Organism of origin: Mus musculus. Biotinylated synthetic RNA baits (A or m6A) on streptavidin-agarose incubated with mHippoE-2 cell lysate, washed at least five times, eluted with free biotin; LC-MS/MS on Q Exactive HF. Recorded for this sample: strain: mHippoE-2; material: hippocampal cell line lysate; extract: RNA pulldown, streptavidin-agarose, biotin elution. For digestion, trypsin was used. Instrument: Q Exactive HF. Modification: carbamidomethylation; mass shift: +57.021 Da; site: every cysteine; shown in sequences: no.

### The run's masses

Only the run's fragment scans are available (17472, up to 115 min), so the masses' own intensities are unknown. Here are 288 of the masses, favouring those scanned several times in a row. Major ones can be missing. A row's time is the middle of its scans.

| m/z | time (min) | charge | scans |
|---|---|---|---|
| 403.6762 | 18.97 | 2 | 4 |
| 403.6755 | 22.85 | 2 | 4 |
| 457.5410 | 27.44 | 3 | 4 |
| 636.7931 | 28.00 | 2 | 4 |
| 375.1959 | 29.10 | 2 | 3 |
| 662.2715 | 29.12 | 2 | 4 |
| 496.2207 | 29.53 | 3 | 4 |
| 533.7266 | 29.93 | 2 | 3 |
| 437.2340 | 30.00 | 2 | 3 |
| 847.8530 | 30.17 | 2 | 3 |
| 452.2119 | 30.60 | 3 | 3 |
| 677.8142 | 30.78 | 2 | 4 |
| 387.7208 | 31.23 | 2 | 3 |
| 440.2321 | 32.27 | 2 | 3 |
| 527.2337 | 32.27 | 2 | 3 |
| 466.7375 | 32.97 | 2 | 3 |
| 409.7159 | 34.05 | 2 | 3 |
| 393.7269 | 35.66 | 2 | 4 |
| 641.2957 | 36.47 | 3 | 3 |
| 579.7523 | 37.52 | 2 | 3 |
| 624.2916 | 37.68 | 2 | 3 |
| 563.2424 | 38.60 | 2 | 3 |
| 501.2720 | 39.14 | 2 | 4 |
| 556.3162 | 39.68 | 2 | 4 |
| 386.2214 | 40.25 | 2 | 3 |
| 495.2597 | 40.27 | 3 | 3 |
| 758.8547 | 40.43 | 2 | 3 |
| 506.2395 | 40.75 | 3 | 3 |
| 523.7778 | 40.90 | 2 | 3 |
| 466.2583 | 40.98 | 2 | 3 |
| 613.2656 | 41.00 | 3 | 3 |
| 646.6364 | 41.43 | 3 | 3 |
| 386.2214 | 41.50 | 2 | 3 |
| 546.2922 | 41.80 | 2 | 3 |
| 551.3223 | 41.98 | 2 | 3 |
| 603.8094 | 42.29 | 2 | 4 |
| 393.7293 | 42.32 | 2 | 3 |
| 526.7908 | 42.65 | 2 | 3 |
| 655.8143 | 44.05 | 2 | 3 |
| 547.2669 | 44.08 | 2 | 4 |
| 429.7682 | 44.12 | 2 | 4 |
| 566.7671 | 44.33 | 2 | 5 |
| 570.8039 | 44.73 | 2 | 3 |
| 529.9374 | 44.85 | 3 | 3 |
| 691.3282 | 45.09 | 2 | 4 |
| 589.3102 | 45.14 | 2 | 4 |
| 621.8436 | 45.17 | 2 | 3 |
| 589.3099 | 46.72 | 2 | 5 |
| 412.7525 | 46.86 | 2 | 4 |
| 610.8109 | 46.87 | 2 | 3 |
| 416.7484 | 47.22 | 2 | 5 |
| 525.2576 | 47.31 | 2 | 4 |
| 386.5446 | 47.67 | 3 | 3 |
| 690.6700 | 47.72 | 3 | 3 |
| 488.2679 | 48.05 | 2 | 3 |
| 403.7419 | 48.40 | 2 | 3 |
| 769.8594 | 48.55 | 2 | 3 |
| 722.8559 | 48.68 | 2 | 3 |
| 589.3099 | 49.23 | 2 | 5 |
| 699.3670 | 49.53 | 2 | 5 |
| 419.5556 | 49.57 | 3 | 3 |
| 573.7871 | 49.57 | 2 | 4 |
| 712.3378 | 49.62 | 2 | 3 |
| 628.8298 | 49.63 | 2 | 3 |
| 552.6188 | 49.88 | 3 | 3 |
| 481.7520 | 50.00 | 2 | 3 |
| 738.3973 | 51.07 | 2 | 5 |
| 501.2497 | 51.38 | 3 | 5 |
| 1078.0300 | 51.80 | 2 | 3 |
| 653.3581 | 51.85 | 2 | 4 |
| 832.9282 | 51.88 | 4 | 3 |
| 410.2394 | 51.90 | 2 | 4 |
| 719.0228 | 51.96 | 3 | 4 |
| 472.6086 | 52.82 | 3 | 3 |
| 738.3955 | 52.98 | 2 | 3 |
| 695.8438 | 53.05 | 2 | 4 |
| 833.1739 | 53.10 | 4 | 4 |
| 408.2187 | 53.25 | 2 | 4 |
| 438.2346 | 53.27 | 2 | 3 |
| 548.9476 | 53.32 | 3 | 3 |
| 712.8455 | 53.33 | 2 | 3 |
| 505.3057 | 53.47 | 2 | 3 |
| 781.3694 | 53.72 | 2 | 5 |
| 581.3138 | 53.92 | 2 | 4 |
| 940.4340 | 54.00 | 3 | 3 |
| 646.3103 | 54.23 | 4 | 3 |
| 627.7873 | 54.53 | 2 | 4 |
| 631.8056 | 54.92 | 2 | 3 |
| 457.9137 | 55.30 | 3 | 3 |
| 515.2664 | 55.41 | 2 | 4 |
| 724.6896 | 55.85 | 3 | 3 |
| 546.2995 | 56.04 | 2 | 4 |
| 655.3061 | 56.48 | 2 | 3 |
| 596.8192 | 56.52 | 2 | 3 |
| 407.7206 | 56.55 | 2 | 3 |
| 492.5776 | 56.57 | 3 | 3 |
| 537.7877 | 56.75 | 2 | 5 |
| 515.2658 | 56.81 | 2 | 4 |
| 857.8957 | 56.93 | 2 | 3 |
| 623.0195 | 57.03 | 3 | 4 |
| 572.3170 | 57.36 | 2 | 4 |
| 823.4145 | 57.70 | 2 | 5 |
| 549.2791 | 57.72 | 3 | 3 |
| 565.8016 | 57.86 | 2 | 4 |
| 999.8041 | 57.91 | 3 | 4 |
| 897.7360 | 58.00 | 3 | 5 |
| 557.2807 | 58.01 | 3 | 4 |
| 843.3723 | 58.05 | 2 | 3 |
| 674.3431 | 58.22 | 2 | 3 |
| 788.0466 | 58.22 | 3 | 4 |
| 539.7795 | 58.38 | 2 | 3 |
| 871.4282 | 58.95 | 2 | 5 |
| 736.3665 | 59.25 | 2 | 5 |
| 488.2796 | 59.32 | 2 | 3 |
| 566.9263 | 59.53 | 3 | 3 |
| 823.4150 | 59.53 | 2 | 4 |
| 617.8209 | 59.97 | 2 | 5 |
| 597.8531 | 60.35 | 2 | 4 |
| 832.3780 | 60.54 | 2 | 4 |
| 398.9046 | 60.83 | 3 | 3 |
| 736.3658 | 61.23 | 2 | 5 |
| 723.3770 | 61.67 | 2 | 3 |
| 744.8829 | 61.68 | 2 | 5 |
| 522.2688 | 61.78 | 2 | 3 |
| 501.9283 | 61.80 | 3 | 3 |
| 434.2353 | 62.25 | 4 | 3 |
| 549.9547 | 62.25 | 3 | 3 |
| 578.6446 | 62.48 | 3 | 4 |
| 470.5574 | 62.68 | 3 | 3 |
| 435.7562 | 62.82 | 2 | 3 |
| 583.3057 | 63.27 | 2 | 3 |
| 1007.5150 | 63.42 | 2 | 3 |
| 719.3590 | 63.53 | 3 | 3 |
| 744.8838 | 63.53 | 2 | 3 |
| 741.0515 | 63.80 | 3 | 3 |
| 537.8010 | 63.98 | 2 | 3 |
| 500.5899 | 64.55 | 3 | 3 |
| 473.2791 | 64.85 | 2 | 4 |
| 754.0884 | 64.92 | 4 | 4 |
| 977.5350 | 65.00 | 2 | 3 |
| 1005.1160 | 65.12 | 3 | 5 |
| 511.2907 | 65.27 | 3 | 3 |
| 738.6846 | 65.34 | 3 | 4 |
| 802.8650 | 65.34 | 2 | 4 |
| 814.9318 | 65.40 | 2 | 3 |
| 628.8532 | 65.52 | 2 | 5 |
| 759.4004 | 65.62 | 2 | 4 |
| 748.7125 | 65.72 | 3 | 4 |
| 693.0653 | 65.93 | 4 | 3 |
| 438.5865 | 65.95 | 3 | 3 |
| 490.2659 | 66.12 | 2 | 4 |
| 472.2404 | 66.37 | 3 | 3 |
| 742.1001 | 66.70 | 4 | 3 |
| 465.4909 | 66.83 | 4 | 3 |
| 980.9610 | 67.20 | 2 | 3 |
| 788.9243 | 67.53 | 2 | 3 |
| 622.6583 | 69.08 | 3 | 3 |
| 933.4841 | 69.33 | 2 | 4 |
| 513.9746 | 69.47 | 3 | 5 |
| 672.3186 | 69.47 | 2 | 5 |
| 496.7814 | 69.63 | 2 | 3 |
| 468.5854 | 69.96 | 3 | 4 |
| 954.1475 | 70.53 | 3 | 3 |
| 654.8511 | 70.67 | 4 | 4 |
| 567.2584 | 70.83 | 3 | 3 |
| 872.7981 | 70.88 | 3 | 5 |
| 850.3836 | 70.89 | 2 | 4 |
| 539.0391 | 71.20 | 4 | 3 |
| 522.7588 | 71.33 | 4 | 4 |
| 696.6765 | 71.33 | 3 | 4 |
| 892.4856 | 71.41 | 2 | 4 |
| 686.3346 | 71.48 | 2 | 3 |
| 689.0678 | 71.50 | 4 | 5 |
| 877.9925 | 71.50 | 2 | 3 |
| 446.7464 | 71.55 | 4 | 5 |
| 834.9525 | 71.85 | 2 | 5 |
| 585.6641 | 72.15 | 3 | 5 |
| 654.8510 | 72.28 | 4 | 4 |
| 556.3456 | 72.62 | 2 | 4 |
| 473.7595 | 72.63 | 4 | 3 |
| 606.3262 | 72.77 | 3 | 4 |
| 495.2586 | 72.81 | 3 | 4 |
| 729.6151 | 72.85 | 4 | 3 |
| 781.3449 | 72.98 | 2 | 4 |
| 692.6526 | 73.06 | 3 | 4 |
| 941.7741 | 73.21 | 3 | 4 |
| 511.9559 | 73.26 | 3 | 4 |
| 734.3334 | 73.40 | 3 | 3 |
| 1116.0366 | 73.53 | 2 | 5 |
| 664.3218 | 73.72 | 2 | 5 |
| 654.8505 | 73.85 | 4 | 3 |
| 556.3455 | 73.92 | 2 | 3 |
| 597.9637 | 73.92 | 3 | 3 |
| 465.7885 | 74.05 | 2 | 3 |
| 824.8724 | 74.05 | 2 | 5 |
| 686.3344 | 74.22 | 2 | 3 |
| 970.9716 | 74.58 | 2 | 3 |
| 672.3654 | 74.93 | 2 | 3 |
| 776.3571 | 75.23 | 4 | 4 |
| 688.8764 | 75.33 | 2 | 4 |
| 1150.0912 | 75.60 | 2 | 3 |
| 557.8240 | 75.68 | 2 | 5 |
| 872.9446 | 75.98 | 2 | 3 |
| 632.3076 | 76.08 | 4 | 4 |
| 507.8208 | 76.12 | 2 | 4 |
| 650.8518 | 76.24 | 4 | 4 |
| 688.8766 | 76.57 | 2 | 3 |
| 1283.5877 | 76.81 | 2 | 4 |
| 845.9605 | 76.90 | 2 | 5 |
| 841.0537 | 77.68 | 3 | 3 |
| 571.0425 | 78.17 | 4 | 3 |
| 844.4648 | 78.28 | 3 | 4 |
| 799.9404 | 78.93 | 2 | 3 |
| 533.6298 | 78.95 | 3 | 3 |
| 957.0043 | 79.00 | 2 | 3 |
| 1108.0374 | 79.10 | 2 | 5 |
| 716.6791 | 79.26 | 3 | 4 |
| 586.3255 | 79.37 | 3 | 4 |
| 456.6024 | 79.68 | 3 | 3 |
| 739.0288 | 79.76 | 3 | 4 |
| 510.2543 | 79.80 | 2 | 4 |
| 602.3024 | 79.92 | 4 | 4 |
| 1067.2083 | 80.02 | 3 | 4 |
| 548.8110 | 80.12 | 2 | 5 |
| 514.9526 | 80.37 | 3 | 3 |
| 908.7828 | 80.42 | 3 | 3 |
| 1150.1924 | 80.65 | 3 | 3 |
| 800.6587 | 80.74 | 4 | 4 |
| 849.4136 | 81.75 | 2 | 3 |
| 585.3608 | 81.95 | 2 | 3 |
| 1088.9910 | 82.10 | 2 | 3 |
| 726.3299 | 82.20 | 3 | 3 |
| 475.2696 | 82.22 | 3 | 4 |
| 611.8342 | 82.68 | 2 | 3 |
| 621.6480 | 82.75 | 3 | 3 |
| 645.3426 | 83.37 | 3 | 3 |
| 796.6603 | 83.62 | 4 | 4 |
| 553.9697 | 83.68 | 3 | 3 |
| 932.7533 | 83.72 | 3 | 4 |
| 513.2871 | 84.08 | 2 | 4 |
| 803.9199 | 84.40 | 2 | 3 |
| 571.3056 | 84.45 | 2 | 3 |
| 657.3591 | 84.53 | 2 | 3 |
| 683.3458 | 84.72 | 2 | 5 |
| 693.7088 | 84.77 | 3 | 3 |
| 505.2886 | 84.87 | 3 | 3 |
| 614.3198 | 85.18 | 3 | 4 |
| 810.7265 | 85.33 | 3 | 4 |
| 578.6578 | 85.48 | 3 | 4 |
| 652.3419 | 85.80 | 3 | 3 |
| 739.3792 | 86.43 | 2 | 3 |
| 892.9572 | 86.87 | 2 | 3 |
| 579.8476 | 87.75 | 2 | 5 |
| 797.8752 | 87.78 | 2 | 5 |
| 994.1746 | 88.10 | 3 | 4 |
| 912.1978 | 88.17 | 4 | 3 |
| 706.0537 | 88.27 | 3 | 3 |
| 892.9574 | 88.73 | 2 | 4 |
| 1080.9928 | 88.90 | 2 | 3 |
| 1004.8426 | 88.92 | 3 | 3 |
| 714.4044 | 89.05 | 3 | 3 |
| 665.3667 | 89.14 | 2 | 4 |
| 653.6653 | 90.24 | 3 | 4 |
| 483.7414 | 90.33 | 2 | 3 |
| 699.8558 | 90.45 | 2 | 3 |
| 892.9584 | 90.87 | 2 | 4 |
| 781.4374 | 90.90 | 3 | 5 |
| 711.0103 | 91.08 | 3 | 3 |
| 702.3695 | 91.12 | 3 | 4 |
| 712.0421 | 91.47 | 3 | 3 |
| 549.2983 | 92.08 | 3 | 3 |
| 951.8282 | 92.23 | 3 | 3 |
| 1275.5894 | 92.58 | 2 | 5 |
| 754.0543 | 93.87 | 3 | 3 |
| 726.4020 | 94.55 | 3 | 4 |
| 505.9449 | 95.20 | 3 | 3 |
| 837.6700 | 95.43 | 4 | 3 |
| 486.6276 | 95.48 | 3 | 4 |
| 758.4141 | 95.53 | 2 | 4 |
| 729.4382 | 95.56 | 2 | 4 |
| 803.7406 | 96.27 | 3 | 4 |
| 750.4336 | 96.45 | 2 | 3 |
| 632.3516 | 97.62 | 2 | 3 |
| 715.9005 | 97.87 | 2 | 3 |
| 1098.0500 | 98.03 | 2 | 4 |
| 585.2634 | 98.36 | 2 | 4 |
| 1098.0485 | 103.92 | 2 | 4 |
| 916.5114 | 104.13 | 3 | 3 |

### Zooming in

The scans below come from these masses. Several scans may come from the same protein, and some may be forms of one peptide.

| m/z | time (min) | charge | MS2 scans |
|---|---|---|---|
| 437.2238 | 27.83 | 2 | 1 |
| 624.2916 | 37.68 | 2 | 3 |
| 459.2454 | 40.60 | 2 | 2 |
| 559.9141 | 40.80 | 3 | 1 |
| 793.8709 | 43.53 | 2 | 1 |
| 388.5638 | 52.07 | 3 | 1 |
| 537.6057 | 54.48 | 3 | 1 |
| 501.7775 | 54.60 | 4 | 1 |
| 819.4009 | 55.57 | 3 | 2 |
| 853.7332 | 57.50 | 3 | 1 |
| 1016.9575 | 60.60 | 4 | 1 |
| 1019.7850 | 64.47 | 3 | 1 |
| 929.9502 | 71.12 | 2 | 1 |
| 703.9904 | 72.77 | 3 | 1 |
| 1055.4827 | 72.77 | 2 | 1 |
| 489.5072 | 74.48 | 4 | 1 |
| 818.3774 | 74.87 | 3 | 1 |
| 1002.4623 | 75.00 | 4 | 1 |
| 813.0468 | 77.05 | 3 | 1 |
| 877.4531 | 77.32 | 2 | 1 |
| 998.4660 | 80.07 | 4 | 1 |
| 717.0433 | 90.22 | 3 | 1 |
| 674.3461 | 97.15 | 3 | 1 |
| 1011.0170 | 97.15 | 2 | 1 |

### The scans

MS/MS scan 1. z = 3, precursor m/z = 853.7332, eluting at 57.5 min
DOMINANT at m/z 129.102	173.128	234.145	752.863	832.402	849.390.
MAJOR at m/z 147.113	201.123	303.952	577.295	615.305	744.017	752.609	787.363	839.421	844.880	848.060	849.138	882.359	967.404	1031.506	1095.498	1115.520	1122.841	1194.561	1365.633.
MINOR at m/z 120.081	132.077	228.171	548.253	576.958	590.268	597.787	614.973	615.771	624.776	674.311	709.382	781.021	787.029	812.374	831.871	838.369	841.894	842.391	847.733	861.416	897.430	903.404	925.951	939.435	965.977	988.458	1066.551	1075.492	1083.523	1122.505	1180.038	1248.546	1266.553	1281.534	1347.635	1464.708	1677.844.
First choice: SLEGENHDPLSSVVKEEQM(+15.99)AESK
Conf.: confident
Annotation:
129.102	y1-H2O
147.113	y1
173.128	a2
201.123	b2
228.171	int. VK
234.145	y2
548.253	y9²⁺
590.268	b11²⁺
597.787	y10²⁺
624.776	b12-H2O²⁺
674.311	b13-H2O²⁺
744.017	y20³⁺
787.029	y21³⁺
787.363	y21³⁺+i
832.402	precursor-CH4SO³⁺
838.369	y7
839.421	y15²⁺
847.733	precursor-H2O³⁺
848.060	precursor-NH3³⁺
861.416	b16²⁺
882.359	b8
903.404	y8-CH4SO
925.951	b17²⁺
967.404	y8
1031.506	y9-CH4SO
1083.523	y20-CH4SO²⁺
1095.498	y9
1115.520	y20²⁺
1180.038	y21²⁺
1194.561	y10
1248.546	b12-H2O
1266.553	b12
1365.633	b13
1464.708	b14
1677.844	y15

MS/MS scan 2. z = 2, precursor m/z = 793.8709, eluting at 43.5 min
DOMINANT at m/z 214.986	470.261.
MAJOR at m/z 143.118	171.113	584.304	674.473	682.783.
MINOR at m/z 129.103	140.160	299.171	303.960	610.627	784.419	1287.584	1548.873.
First choice: AVEDEQMTVNPPEK
Conf.: probable
Annotation:
129.103	y1-H2O
143.118	a2
171.113	b2
470.261	y4
584.304	y5
784.419	y7
1287.584	y11

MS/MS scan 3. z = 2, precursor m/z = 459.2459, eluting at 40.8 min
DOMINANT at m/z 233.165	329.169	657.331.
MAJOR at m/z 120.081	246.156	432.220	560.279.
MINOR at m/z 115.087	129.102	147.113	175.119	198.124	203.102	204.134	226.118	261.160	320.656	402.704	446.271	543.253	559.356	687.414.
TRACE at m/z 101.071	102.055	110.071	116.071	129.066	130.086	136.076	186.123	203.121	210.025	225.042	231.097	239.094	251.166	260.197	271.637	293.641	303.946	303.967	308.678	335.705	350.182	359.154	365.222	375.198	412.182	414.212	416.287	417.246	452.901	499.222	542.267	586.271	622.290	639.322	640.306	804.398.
First choice: LFPQGEAR
Conf.: confident
Annotation:
101.071	immonium Q
102.055	immonium E
120.081	immonium F
175.119	y1
198.124	int. PQ-CO
226.118	int. PQ
233.165	a2
246.156	y2
261.160	b2
271.637	y5-H2O²⁺
320.656	y6-NH3²⁺
329.169	y6²⁺
375.198	y3
402.704	y7²⁺
412.182	int. PQGE
414.212	y4-H2O
432.220	y4
542.267	y5-H2O
543.253	y5-NH3
560.279	y5
639.322	y6-H2O
640.306	y6-NH3
657.331	y6
804.398	y7

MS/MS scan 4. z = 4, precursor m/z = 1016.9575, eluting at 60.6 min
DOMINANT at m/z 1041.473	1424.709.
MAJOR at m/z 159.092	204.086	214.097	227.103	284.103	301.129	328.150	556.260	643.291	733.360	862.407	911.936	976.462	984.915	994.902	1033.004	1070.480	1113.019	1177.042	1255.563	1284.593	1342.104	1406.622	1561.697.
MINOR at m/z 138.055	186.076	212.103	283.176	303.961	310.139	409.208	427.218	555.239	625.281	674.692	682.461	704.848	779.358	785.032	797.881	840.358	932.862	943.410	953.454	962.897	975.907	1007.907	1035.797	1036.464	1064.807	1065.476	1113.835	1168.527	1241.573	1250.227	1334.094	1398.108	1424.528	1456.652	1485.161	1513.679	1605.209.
First choice: WNPETVESPGGVEDSQQCLEVEEGPEREQHQESLR
Conf.: probable
Annotation:
159.092	immonium W
212.103	int. NP
227.103	int. PE
284.103	b2-NH3
301.129	b2
310.139	int. PET-H2O
328.150	int. PET
427.218	int. PETV
555.239	int. PGGVED
556.260	int. PETVE
643.291	int. PETVES
704.848	y11²⁺
733.360	y12²⁺
785.032	y19³⁺
797.881	y13²⁺
862.407	y14²⁺
911.936	y15²⁺
943.410	b8
976.462	y16²⁺
1033.004	y17²⁺
1041.473	y27³⁺
1070.480	y28³⁺
1113.019	y18²⁺
1168.527	y19-NH3²⁺
1177.042	y19²⁺
1255.563	y33³⁺
1284.593	y21²⁺
1342.104	y22²⁺
1398.108	y23-NH3²⁺
1406.622	y23²⁺
1561.697	y27²⁺
1605.209	y28²⁺

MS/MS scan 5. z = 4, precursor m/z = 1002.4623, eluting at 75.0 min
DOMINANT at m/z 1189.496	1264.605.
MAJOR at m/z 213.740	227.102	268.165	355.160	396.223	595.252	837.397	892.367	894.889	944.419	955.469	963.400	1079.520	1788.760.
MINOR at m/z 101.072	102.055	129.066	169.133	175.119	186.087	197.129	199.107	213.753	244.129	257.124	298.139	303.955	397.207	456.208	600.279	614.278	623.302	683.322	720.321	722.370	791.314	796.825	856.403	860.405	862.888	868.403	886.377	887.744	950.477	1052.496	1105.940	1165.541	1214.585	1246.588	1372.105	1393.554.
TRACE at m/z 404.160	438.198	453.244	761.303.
First choice: VPAEPLDDLEGQPEQTGTLEVPVAQGM(+15.99)PEATEQDEDR
Conf.: confident
Annotation:
101.072	immonium Q
102.055	immonium E
169.133	a2
175.119	y1
186.087	int. GQ
197.129	b2
199.107	int. EP-CO
227.102	int. EP
257.124	int. AQG
268.165	b3
298.139	int. PAE
355.160	int. QPE
396.223	int. PVAQ
397.207	b4
404.160	int. AQGM(+15.99)
453.244	int. PVAQG
456.208	int. PEQT
595.252	y10²⁺
600.279	int. PVAQGM(+15.99)
614.278	int. PEQTGT
623.302	int. PAEPLD
683.322	int. PLDDLE
722.370	b7
761.303	y13²⁺
791.314	y6
796.825	y14²⁺
837.397	b8
862.888	y16-CH4SO²⁺
886.377	y16-NH3²⁺
892.367	y7
894.889	y16²⁺
944.419	y17²⁺
950.477	b9
963.400	y8
1079.520	b10
1189.496	y10
1246.588	b12-H2O
1264.605	b12
1372.105	y25²⁺
1393.554	y12
1788.760	y16

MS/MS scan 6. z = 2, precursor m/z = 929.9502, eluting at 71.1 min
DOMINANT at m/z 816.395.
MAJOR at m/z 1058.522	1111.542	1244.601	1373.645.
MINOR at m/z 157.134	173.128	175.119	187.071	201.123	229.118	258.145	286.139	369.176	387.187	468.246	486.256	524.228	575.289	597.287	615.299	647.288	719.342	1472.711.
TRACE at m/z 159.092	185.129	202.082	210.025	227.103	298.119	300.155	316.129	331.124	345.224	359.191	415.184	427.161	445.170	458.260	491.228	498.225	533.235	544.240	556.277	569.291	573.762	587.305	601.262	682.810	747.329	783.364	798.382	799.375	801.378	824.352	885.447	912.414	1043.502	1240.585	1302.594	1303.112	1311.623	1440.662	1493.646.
First choice: SLGEVEWELPGSGSQQR
Conf.: confident
Annotation:
159.092	immonium W
173.128	a2
175.119	y1
187.071	int. GE
201.123	b2
202.082	int. GSG
229.118	int. EV
258.145	b3
286.139	int. GEV
298.119	int. EW-H2O
300.155	int. LGE
316.129	int. EW
359.191	a4
369.176	b4-H2O
387.187	b4
415.184	int. GEVE
427.161	int. EWE-H2O
445.170	int. EWE
458.260	a5
468.246	b5-H2O
486.256	b5
544.240	int. EVEW
575.289	y5
587.305	a6
597.287	b6-H2O
615.299	b6
719.342	y7
783.364	b7-H2O
798.382	y8-H2O
799.375	y8-NH3
801.378	b7
816.395	y8
912.414	b8-H2O
1043.502	b9
1058.522	y10
1244.601	y11
1373.645	y12
1472.711	y13

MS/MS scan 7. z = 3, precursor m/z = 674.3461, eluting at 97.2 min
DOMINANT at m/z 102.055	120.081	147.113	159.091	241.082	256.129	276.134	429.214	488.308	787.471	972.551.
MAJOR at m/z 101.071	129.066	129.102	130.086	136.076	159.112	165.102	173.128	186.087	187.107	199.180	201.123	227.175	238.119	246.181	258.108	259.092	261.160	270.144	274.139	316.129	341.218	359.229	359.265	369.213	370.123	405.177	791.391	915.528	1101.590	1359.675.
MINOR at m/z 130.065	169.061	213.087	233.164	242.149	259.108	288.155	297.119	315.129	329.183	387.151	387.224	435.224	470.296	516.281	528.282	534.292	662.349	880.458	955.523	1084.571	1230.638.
First choice: VSSIFQEEEGQIWELVK
Conf.: confident
Annotation:
101.071	immonium Q
102.055	immonium E
120.081	immonium F
129.102	y1-H2O
130.086	y1-NH3
147.113	y1
159.091	immonium W
159.112	a2
173.128	int. SI-CO
186.087	int. GQ
187.107	b2
201.123	int. SI
233.164	int. IF-CO
241.082	int. EE-H2O
242.149	int. QI
246.181	y2
256.129	b3-H2O
258.108	int. QE
259.092	int. EE
261.160	int. IF
270.144	int. SSI-H2O
274.139	b3
276.134	int. FQ
288.155	int. SSI
297.119	int. EGQ-H2O
315.129	int. EGQ
316.129	int. WE
329.183	y5-NH3²⁺
359.229	a4
359.265	y3
369.213	b4-H2O
387.151	int. QEE
387.224	b4
405.177	int. FQE
429.214	int. IWE
435.224	int. SSIF
470.296	y4-H2O
488.308	y4
516.281	b5-H2O
528.282	int. WELV
534.292	b5
662.349	b6
787.471	y6
791.391	b7
915.528	y7
955.523	y8-NH3
972.551	y8
1084.571	y9-NH3
1101.590	y9
1230.638	y10
1359.675	y11

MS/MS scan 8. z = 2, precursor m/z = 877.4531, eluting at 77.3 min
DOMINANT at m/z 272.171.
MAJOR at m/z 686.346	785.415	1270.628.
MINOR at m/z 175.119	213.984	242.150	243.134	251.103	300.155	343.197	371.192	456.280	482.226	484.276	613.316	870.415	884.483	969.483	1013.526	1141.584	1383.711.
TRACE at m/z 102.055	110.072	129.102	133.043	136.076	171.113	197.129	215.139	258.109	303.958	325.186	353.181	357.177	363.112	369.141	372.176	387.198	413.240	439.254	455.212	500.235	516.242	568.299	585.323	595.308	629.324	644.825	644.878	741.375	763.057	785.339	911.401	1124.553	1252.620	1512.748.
First choice: AGLELEQEVVGLEDPR
Conf.: confident
Annotation:
102.055	immonium E
171.113	int. GL
175.119	y1
215.139	int. LE-CO
242.150	b3
243.134	int. LE
258.109	int. EQ
272.171	y2
300.155	int. GLE
343.197	a4
353.181	b4-H2O
357.177	int. QEV
371.192	b4
372.176	int. ELE
387.198	y3
413.240	int. GLEL
455.212	int. LEDP
456.280	a5
484.276	b5
500.235	int. ELEQ
516.242	y4
585.323	a6
595.308	b6-H2O
613.316	b6
629.324	y5
686.346	y6
741.375	b7
785.415	y7
870.415	b8
884.483	y8
969.483	b9
1013.526	y9
1124.553	y10-NH3
1141.584	y10
1252.620	y11-H2O
1270.628	y11
1383.711	y12
1512.748	y13

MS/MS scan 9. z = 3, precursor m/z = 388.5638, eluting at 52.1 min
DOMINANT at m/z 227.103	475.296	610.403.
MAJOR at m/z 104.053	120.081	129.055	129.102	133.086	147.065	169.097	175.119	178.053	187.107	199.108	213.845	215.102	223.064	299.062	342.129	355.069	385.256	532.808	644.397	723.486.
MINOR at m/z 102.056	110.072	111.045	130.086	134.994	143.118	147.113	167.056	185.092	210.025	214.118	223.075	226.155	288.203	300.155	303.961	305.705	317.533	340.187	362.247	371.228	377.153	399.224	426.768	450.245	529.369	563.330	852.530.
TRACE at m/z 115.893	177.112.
First choice: VDPELPKPLR
Conf.: confident
Annotation:
102.056	immonium E
175.119	y1
187.107	a2
215.102	b2
288.203	y2
305.705	y5²⁺
340.187	int. PEL
342.129	int. DPE
362.247	y6²⁺
385.256	y3
426.768	y7²⁺
475.296	y8²⁺
532.808	y9²⁺
610.403	y5
723.486	y6
852.530	y7

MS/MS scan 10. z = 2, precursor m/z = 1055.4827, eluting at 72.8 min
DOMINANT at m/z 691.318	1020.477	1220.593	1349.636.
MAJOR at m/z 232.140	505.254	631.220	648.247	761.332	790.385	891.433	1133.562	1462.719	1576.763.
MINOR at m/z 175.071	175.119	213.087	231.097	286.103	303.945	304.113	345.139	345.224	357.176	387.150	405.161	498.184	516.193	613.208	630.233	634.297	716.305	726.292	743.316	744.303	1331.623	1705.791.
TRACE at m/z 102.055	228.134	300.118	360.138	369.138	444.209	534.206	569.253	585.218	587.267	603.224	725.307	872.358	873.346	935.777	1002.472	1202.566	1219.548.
First choice: SSETENIESLETVGECLGR
Conf.: confident
Annotation:
102.055	immonium E
175.071	b2
175.119	y1
213.087	int. ET-H2O
228.134	int. NI
231.097	int. ET
232.140	y2
286.103	b3-H2O
304.113	b3
345.139	int. TEN
345.224	y3
357.176	int. ENI
360.138	int. ETE
387.150	b4-H2O
405.161	b4
444.209	int. NIES
505.254	y4
516.193	b5-H2O
534.206	b5
630.233	b6-H2O
631.220	b6-NH3
634.297	y5
648.247	b6
691.318	y6
743.316	b7-H2O
744.303	b7-NH3
761.332	b7
790.385	y7
872.358	b8-H2O
873.346	b8-NH3
891.433	y8
1002.472	y9-H2O
1020.477	y9
1133.562	y10
1220.593	y11
1331.623	y12-H2O
1349.636	y12
1462.719	y13
1576.763	y14
1705.791	y15

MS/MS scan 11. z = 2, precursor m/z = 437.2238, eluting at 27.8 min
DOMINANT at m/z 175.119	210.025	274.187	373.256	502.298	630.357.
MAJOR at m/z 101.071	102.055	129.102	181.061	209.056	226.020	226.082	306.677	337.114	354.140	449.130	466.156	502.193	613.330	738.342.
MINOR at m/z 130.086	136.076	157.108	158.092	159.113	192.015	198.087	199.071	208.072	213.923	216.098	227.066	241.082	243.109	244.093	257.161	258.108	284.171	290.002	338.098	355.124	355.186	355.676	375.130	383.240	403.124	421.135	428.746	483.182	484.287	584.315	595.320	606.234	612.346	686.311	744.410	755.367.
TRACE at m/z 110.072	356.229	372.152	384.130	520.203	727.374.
First choice: ENQEVVR
Conf.: confident
Annotation:
101.071	immonium Q
102.055	a1
157.108	y1-H2O
158.092	y1-NH3
175.119	y1
216.098	a2
226.082	b2-H2O
227.066	b2-NH3
243.109	int. NQ
244.093	b2
257.161	y2-NH3
258.108	int. QE
274.187	y2
306.677	y5-H2O²⁺
354.140	b3-H2O
355.124	b3-NH3
356.229	y3-NH3
372.152	b3
373.256	y3
483.182	b4-H2O
484.287	y4-H2O
502.298	y4
612.346	y5-H2O
613.330	y5-NH3
630.357	y5
727.374	y6-NH3

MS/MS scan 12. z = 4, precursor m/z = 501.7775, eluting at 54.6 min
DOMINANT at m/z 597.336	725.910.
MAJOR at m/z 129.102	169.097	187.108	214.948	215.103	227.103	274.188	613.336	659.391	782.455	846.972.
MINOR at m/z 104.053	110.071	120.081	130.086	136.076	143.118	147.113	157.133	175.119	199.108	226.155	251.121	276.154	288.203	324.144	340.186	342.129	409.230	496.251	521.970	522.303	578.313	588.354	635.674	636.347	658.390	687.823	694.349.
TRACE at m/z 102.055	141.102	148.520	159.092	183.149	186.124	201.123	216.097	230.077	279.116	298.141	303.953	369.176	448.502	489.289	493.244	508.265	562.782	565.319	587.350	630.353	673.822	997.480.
Compared with scan 9, this peptide measures about 840.41 Da heavier. Shared peaks include scan 9's b2 and y1. Shifted by that mass, divided by the ion's charge: scan 9's y5²⁺ to 725.910 (y12²⁺ here), y6²⁺ to 782.455 (y13²⁺ here), y7²⁺ to 846.972 (y14²⁺ here).
First choice: VDPELPKPLRNDQEVVR
Conf.: confident
Annotation:
102.055	immonium E
175.119	y1
187.108	a2
199.108	int. PE-CO
215.103	b2
226.155	int. PK
227.103	int. PE
230.077	int. ND
274.188	y2
340.186	int. PEL
342.129	int. DPE
409.230	y10³⁺
508.265	y8²⁺
521.970	y13³⁺
597.336	y15³⁺
613.336	y10²⁺
630.353	y5
635.674	y16³⁺
725.910	y12²⁺
782.455	y13²⁺
846.972	y14²⁺

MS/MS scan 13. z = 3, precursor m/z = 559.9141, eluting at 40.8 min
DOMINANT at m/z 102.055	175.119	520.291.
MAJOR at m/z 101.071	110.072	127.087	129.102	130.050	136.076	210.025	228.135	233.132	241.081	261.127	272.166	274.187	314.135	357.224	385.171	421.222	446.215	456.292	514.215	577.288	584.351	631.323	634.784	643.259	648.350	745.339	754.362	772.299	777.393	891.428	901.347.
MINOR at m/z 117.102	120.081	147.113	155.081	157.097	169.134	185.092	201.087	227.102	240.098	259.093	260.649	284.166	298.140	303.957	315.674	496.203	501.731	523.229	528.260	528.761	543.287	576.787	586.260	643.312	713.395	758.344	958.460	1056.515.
First choice: SPEAEEEEEQVM(+15.99)VR
Conf.: confident
Annotation:
101.071	immonium Q
102.055	immonium E
157.097	a2
175.119	y1
185.092	b2
260.649	y4²⁺
274.187	y2
298.140	int. PEA
314.135	b3
357.224	y3-CH4SO
385.171	b4
421.222	y3
456.292	y4-CH4SO
496.203	b5-H2O
514.215	b5
520.291	y4
584.351	y5-CH4SO
631.323	y5-NH3
643.259	b6
648.350	y5
713.395	y6-CH4SO
772.299	b7
777.393	y6
901.347	b8

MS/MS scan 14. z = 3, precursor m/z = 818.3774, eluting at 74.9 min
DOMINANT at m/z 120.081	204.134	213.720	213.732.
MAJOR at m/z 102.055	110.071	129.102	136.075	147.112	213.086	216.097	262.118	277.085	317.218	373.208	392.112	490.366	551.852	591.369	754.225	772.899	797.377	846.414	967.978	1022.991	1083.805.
First choice: M(+15.99)EDQELM(+15.99)SPEHTLETVSFLGK
Conf.: probable
Annotation:
102.055	immonium E
110.071	immonium H
120.081	immonium F
129.102	y1-H2O
147.112	y1
204.134	y2
213.086	b2-CH4SO
277.085	b2
317.218	y3
392.112	b3
772.899	y14²⁺
846.414	y15²⁺
1022.991	y18-NH3²⁺

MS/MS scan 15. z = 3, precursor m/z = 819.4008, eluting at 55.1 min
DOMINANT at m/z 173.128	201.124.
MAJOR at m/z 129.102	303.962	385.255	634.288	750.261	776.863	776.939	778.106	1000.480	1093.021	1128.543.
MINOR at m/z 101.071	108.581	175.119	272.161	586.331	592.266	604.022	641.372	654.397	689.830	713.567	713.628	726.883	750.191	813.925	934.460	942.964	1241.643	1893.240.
First choice: SLAGQDQ(+0.98)EEQKLEQETQQPLR
Conf.: probable
Lower-ranked matches: SLAGQDQEEQ(+0.98)KLEQETQQPLR (unlikely)
The doubt is over which residue is modified.
Annotation for the first candidate:
101.071	immonium Q
173.128	a2
175.119	y1
201.124	b2
272.161	b3
385.255	y3
641.372	y5
813.925	y13²⁺
934.460	y15-NH3²⁺
942.964	y15²⁺
1000.480	y16²⁺
1093.021	y18²⁺
1241.643	y10

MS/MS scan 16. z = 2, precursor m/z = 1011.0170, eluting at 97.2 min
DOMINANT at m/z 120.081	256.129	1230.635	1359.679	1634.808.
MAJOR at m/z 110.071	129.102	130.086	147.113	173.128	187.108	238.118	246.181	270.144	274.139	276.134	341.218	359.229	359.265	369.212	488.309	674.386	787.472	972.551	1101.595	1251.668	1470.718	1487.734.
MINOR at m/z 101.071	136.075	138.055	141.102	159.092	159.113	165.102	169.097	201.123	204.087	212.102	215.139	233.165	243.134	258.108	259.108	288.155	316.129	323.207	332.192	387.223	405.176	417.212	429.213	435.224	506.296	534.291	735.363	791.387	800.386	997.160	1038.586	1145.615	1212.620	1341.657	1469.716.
Same neutral mass as scan 7, at another charge and at about the same time. The peaks in common include scan 7's y2, y3, y4, y6, y8, y9, y10 and y11.
First choice: VSSIFQEEEGQIWELVK
Conf.: confident
Annotation:
101.071	immonium Q
120.081	immonium F
129.102	y1-H2O
130.086	y1-NH3
147.113	y1
159.092	immonium W
159.113	a2
169.097	b2-H2O
173.128	int. SI-CO
187.108	b2
201.123	int. SI
215.139	int. EL-CO
243.134	int. EL
246.181	y2
256.129	b3-H2O
258.108	int. QE
270.144	int. SSI-H2O
274.139	b3
276.134	int. FQ
288.155	int. SSI
316.129	int. WE
359.229	a4
359.265	y3
369.212	b4-H2O
387.223	b4
405.176	int. FQE
429.213	int. IWE
435.224	int. SSIF
488.309	y4
506.296	a5
534.291	b5
674.386	y5
735.363	y12-H2O²⁺
787.472	y6
791.387	b7
972.551	y8
1101.595	y9
1212.620	y10-H2O
1230.635	y10
1341.657	y11-H2O
1359.679	y11
1469.716	y12-H2O
1470.718	y12-NH3
1487.734	y12
1634.808	y13

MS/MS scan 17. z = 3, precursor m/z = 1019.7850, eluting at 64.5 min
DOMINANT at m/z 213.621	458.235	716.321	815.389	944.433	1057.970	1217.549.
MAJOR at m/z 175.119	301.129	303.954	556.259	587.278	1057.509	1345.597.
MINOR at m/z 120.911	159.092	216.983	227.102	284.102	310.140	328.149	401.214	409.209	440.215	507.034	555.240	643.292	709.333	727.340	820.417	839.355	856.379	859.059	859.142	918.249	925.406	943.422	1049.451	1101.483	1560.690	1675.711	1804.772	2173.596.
Against scan 4, the neutral mass is about 1007.47 Da lighter. The peaks in common include scan 4's b2 and b8. Moved by the same mass, divided by the ion's charge: that scan's y27²⁺ to 1057.970 (y19²⁺ here), y28²⁺ to 1101.483 (y20²⁺ here).
First choice: WNPETVESPGGVEDSQQCLEVEEGPER
Conf.: confident
Annotation:
159.092	immonium W
175.119	y1
227.102	int. PE
284.102	b2-NH3
301.129	b2
310.140	int. PET-H2O
328.149	int. PET
401.214	y3
440.215	int. PGGVE
458.235	y4
555.240	int. PGGVED
556.259	int. PETVE
587.278	y5
643.292	int. PETVES
709.333	b6-H2O
716.321	y6
727.340	b6
815.389	y7
839.355	b7-NH3
856.379	b7
925.406	b8-H2O
943.422	b8
944.433	y8
1049.451	y19-NH3²⁺
1057.509	y9
1057.970	y19²⁺
1101.483	y20²⁺
1217.549	y10
1345.597	y11
1560.690	y13
1675.711	y14
1804.772	y15

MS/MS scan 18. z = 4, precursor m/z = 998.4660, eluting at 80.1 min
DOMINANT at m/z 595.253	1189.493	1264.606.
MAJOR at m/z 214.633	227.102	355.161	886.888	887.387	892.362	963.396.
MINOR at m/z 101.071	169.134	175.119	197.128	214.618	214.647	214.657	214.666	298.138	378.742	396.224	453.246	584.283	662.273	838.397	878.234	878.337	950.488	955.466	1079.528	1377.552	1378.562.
Against scan 5, this peptide measures about 15.99 Da lighter. Recurring here: that scan's b9, b10, b12, y1, y7, y8, y10 and y10²⁺. Shifted by that mass, divided by the ion's charge: scan 5's y12 to 1377.552, y16²⁺ to 886.888.
First choice: VPAEPLDDLEGQPEQTGTLEVPVAQGMPEATEQDEDR
Conf.: probable
Annotation:
101.071	immonium Q
169.134	a2
175.119	y1
197.128	b2
227.102	int. EP
298.138	int. PAE
355.161	int. QPE
396.224	int. PVAQ
453.246	int. PVAQG
584.283	int. PVAQGM
595.253	y10²⁺
662.273	y5
886.888	y16²⁺
887.387	y16²⁺+i
892.362	y7
950.488	b9
963.396	y8
1079.528	b10
1189.493	y10
1264.606	b12
1377.552	y12
1378.562	y12+i

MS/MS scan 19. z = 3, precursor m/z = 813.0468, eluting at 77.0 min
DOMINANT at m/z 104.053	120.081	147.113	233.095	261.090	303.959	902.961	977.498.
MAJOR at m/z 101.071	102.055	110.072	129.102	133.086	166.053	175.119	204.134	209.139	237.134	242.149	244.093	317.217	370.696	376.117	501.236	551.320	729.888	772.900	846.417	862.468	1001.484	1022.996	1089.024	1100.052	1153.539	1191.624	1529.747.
Compared with scan 14, the neutral mass is about 15.99 Da lighter. Recurring here: that scan's y1, y2, y3, y14²⁺ and y15²⁺. Moved by the same mass: scan 14's b2 to 261.090, b3 to 376.117.
First choice: MEDQELM(+15.99)SPEHTLETVSFLGK
Conf.: confident
Annotation:
101.071	immonium Q
102.055	immonium E
104.053	immonium M
110.072	immonium H
120.081	immonium F
129.102	y1-H2O
147.113	y1
204.134	y2
233.095	a2
244.093	int. DQ
261.090	b2
317.217	y3
376.117	b3
551.320	y5
772.900	y14²⁺
846.417	y15²⁺
862.468	y8-H2O
902.961	y16²⁺
1022.996	y18-NH3²⁺
1089.024	y19²⁺
1153.539	y20²⁺

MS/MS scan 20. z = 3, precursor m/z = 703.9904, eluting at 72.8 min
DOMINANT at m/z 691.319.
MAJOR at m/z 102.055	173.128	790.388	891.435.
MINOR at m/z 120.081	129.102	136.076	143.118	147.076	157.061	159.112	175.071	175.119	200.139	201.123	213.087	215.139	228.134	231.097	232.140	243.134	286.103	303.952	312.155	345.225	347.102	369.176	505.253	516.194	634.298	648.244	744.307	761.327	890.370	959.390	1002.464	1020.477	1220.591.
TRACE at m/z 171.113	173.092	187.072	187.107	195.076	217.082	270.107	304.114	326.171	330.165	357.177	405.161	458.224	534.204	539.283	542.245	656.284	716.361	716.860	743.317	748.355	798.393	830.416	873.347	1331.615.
The same neutral mass as scan 10, at another charge and at about the same time. The peaks in common include scan 10's y3, y4, y5, y6, y7, y8, y9 and y11.
First choice: SSETENIESLETVGECLGR
Conf.: confident
Annotation:
102.055	immonium E
143.118	int. LG-CO
147.076	a2
157.061	b2-H2O
171.113	int. LG
173.128	int. SL-CO
175.071	b2
175.119	y1
187.072	int. GE
200.139	int. NI-CO
201.123	int. SL
213.087	int. ET-H2O
215.139	int. IE-CO
217.082	int. SE
228.134	int. NI
231.097	int. ET
232.140	y2
243.134	int. IE
286.103	b3-H2O
304.114	b3
312.155	int. IES-H2O
330.165	int. IES
345.225	y3
347.102	int. GEC
357.177	int. ENI
405.161	b4
458.224	int. TENI
505.253	y4
516.194	b5-H2O
534.204	b5
634.298	y5
648.244	b6
691.319	y6
743.317	b7-H2O
744.307	b7-NH3
761.327	b7
790.388	y7
873.347	b8-NH3
890.370	b8
891.435	y8
959.390	b9-H2O
1002.464	y9-H2O
1020.477	y9
1220.591	y11
1331.615	y12-H2O

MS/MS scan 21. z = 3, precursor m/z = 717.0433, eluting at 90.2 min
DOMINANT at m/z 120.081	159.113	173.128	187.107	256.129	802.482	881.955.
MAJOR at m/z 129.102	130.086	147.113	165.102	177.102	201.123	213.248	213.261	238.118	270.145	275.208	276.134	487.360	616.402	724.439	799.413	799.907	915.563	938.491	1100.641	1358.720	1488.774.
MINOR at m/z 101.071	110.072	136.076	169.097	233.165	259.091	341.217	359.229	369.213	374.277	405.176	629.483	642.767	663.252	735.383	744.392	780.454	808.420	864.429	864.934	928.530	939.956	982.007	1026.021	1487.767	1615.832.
Compared with scan 16, this peptide measures about 128.09 Da heavier. Shared peaks include that scan's b2 and y1. Moved by the same mass: that scan's y2 to 374.277 (y3 here), y3 to 487.360 (y4 here), y4 to 616.402 (y5 here), y5 to 802.482 (y6 here), y6 to 915.563 (y7 here).
First choice: VSSIFQEEEGQIWELVKK
Conf.: confident
Annotation:
101.071	immonium Q
120.081	immonium F
129.102	y1-H2O
130.086	y1-NH3
147.113	y1
159.113	a2
169.097	b2-H2O
173.128	int. SI-CO
187.107	b2
201.123	int. SI
256.129	b3-H2O
259.091	int. EE
275.208	y2
276.134	int. FQ
369.213	b4-H2O
374.277	y3
405.176	int. FQE
487.360	y4
616.402	y5
735.383	y12-H2O²⁺
744.392	y12²⁺
799.413	y13-H2O²⁺
799.907	y13-NH3²⁺
802.482	y6
808.420	y13²⁺
881.955	y14²⁺
915.563	y7
938.491	y15²⁺
982.007	y16²⁺
1100.641	y9
1358.720	y11
1487.767	y12
1488.774	y12+i
1615.832	y13

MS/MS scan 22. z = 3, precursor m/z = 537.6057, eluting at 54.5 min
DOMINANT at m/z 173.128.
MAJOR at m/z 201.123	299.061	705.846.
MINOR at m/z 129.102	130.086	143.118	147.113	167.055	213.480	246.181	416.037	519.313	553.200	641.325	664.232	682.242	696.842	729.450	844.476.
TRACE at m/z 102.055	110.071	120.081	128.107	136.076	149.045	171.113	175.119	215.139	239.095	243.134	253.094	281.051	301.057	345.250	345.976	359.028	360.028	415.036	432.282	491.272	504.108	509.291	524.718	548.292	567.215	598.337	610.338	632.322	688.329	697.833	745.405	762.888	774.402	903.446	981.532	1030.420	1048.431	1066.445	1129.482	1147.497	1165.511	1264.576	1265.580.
Against scan 1, this peptide measures about 948.38 Da lighter. Shared peaks include that scan's b2 and y1. Moved by the same mass, divided by the ion's charge: that scan's y10 to 246.181 (y2 here), y15 to 729.450 (y7 here), y20²⁺ to 641.325 (y12²⁺ here), y21²⁺ to 705.846 (y13²⁺ here).
First choice: SLEGENHDPLSSVVK
Conf.: confident
Annotation:
102.055	immonium E
110.071	immonium H
129.102	y1-H2O
130.086	y1-NH3
147.113	y1
173.128	y3²⁺
201.123	b2
215.139	int. LE-CO
243.134	int. LE
246.181	y2
253.094	int. HD
345.250	y3
432.282	y4
491.272	y9²⁺
519.313	y5
548.292	y10²⁺
632.322	y12-H2O²⁺
641.325	y12²⁺
696.842	y13-H2O²⁺
705.846	y13²⁺
729.450	y7
844.476	y8
981.532	y9

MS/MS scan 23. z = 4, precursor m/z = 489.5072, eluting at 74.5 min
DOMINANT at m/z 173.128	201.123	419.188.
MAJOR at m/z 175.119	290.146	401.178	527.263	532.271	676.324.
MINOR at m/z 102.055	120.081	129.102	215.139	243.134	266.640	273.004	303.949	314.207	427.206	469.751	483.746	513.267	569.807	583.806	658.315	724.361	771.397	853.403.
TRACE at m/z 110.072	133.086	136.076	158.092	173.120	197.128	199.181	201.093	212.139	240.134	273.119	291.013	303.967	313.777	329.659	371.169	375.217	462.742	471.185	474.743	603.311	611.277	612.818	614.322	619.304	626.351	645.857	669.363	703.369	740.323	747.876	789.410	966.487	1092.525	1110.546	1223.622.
First choice: SLLEDKTHEILGSLEDR
Conf.: confident
Annotation:
102.055	immonium E
110.072	immonium H
158.092	y1-NH3
173.128	a2
175.119	y1
201.093	y3-H2O²⁺
201.123	b2
215.139	int. LE-CO
243.134	int. LE
266.640	y4²⁺
273.119	y2-NH3
290.146	y2
314.207	b3
329.659	y6-H2O²⁺
401.178	y3-H2O
419.188	y3
462.742	b8²⁺
527.263	b9²⁺
532.271	y4
583.806	b10²⁺
619.304	y5
658.315	y6-H2O
676.324	y6
703.369	b13-H2O²⁺
747.876	y13-H2O²⁺
771.397	y7-H2O
789.410	y7

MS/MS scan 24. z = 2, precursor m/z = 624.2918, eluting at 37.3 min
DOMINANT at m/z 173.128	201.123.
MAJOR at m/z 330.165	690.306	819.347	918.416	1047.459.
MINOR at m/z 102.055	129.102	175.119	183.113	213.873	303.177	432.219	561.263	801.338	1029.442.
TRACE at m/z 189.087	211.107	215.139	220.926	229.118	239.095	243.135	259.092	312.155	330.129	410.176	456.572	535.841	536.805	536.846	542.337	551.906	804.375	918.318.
First choice: SLEVEEEEQR
Conf.: confident
Annotation:
102.055	immonium E
173.128	a2
175.119	y1
183.113	b2-H2O
201.123	b2
211.107	int. EV-H2O
215.139	int. LE-CO
229.118	int. EV
243.135	int. LE
259.092	int. EE
303.177	y2
312.155	b3-H2O
330.165	b3
410.176	y6²⁺
432.219	y3
561.263	y4
690.306	y5
801.338	y6-H2O
819.347	y6
918.416	y7
1029.442	y8-H2O
1047.459	y8

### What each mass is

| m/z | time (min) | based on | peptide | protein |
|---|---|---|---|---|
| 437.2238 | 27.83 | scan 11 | ENQEVVR | Nes |
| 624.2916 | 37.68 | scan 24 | SLEVEEEEQR | Nes |
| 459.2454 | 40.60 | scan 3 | LFPQGEAR | Nes |
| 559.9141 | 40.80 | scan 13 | SPEAEEEEEQVM(+15.99)VR | Nes |
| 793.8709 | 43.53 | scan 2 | AVEDEQMTVNPPEK | Nes |
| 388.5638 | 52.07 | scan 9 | VDPELPKPLR | Nes |
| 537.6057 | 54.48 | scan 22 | SLEGENHDPLSSVVK | Nes |
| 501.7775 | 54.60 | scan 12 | VDPELPKPLRNDQEVVR | Nes |
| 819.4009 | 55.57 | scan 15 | SLAGQDQ(+0.98)EEQKLEQETQQPLR (site uncertain) | Nes |
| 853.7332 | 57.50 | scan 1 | SLEGENHDPLSSVVKEEQM(+15.99)AESK | Nes |
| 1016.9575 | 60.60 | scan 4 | WNPETVESPGGVEDSQQCLEVEEGPEREQHQESLR | Nes |
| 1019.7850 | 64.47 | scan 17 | WNPETVESPGGVEDSQQCLEVEEGPER | Nes |
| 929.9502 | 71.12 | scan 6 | SLGEVEWELPGSGSQQR | Nes |
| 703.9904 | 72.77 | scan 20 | SSETENIESLETVGECLGR | Nes |
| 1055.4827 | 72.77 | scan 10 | SSETENIESLETVGECLGR | Nes |
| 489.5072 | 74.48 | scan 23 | SLLEDKTHEILGSLEDR | Nes |
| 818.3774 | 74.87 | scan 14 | M(+15.99)EDQELM(+15.99)SPEHTLETVSFLGK | Nes |
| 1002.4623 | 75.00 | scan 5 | VPAEPLDDLEGQPEQTGTLEVPVAQGM(+15.99)PEATEQDEDR | Nes |
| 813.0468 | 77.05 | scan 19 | MEDQELM(+15.99)SPEHTLETVSFLGK | Nes |
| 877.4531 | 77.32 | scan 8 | AGLELEQEVVGLEDPR | Nes |
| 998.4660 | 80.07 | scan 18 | VPAEPLDDLEGQPEQTGTLEVPVAQGMPEATEQDEDR | Nes |
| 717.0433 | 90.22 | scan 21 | VSSIFQEEEGQIWELVKK | Nes |
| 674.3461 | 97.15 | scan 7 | VSSIFQEEEGQIWELVK | Nes |
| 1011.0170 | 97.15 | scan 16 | VSSIFQEEEGQIWELVK | Nes |

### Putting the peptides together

- Scans 1, 2, 3, 4, 5, 6, 7, 8, 9, 10, 11, 12, 13, 14, 15, 16, 17, 18, 19, 20, 21, 22, 23 and 24: 20 peptides of Nestin (Nes, Q6P5H2). These scans cover residues 483-500, 616-643, 862-871, 907-923, 963-999, 1032-1083, 1106-1124, 1181-1232, 1298-1334, 1354-1369 and 1576-1583 of its 1864 residues.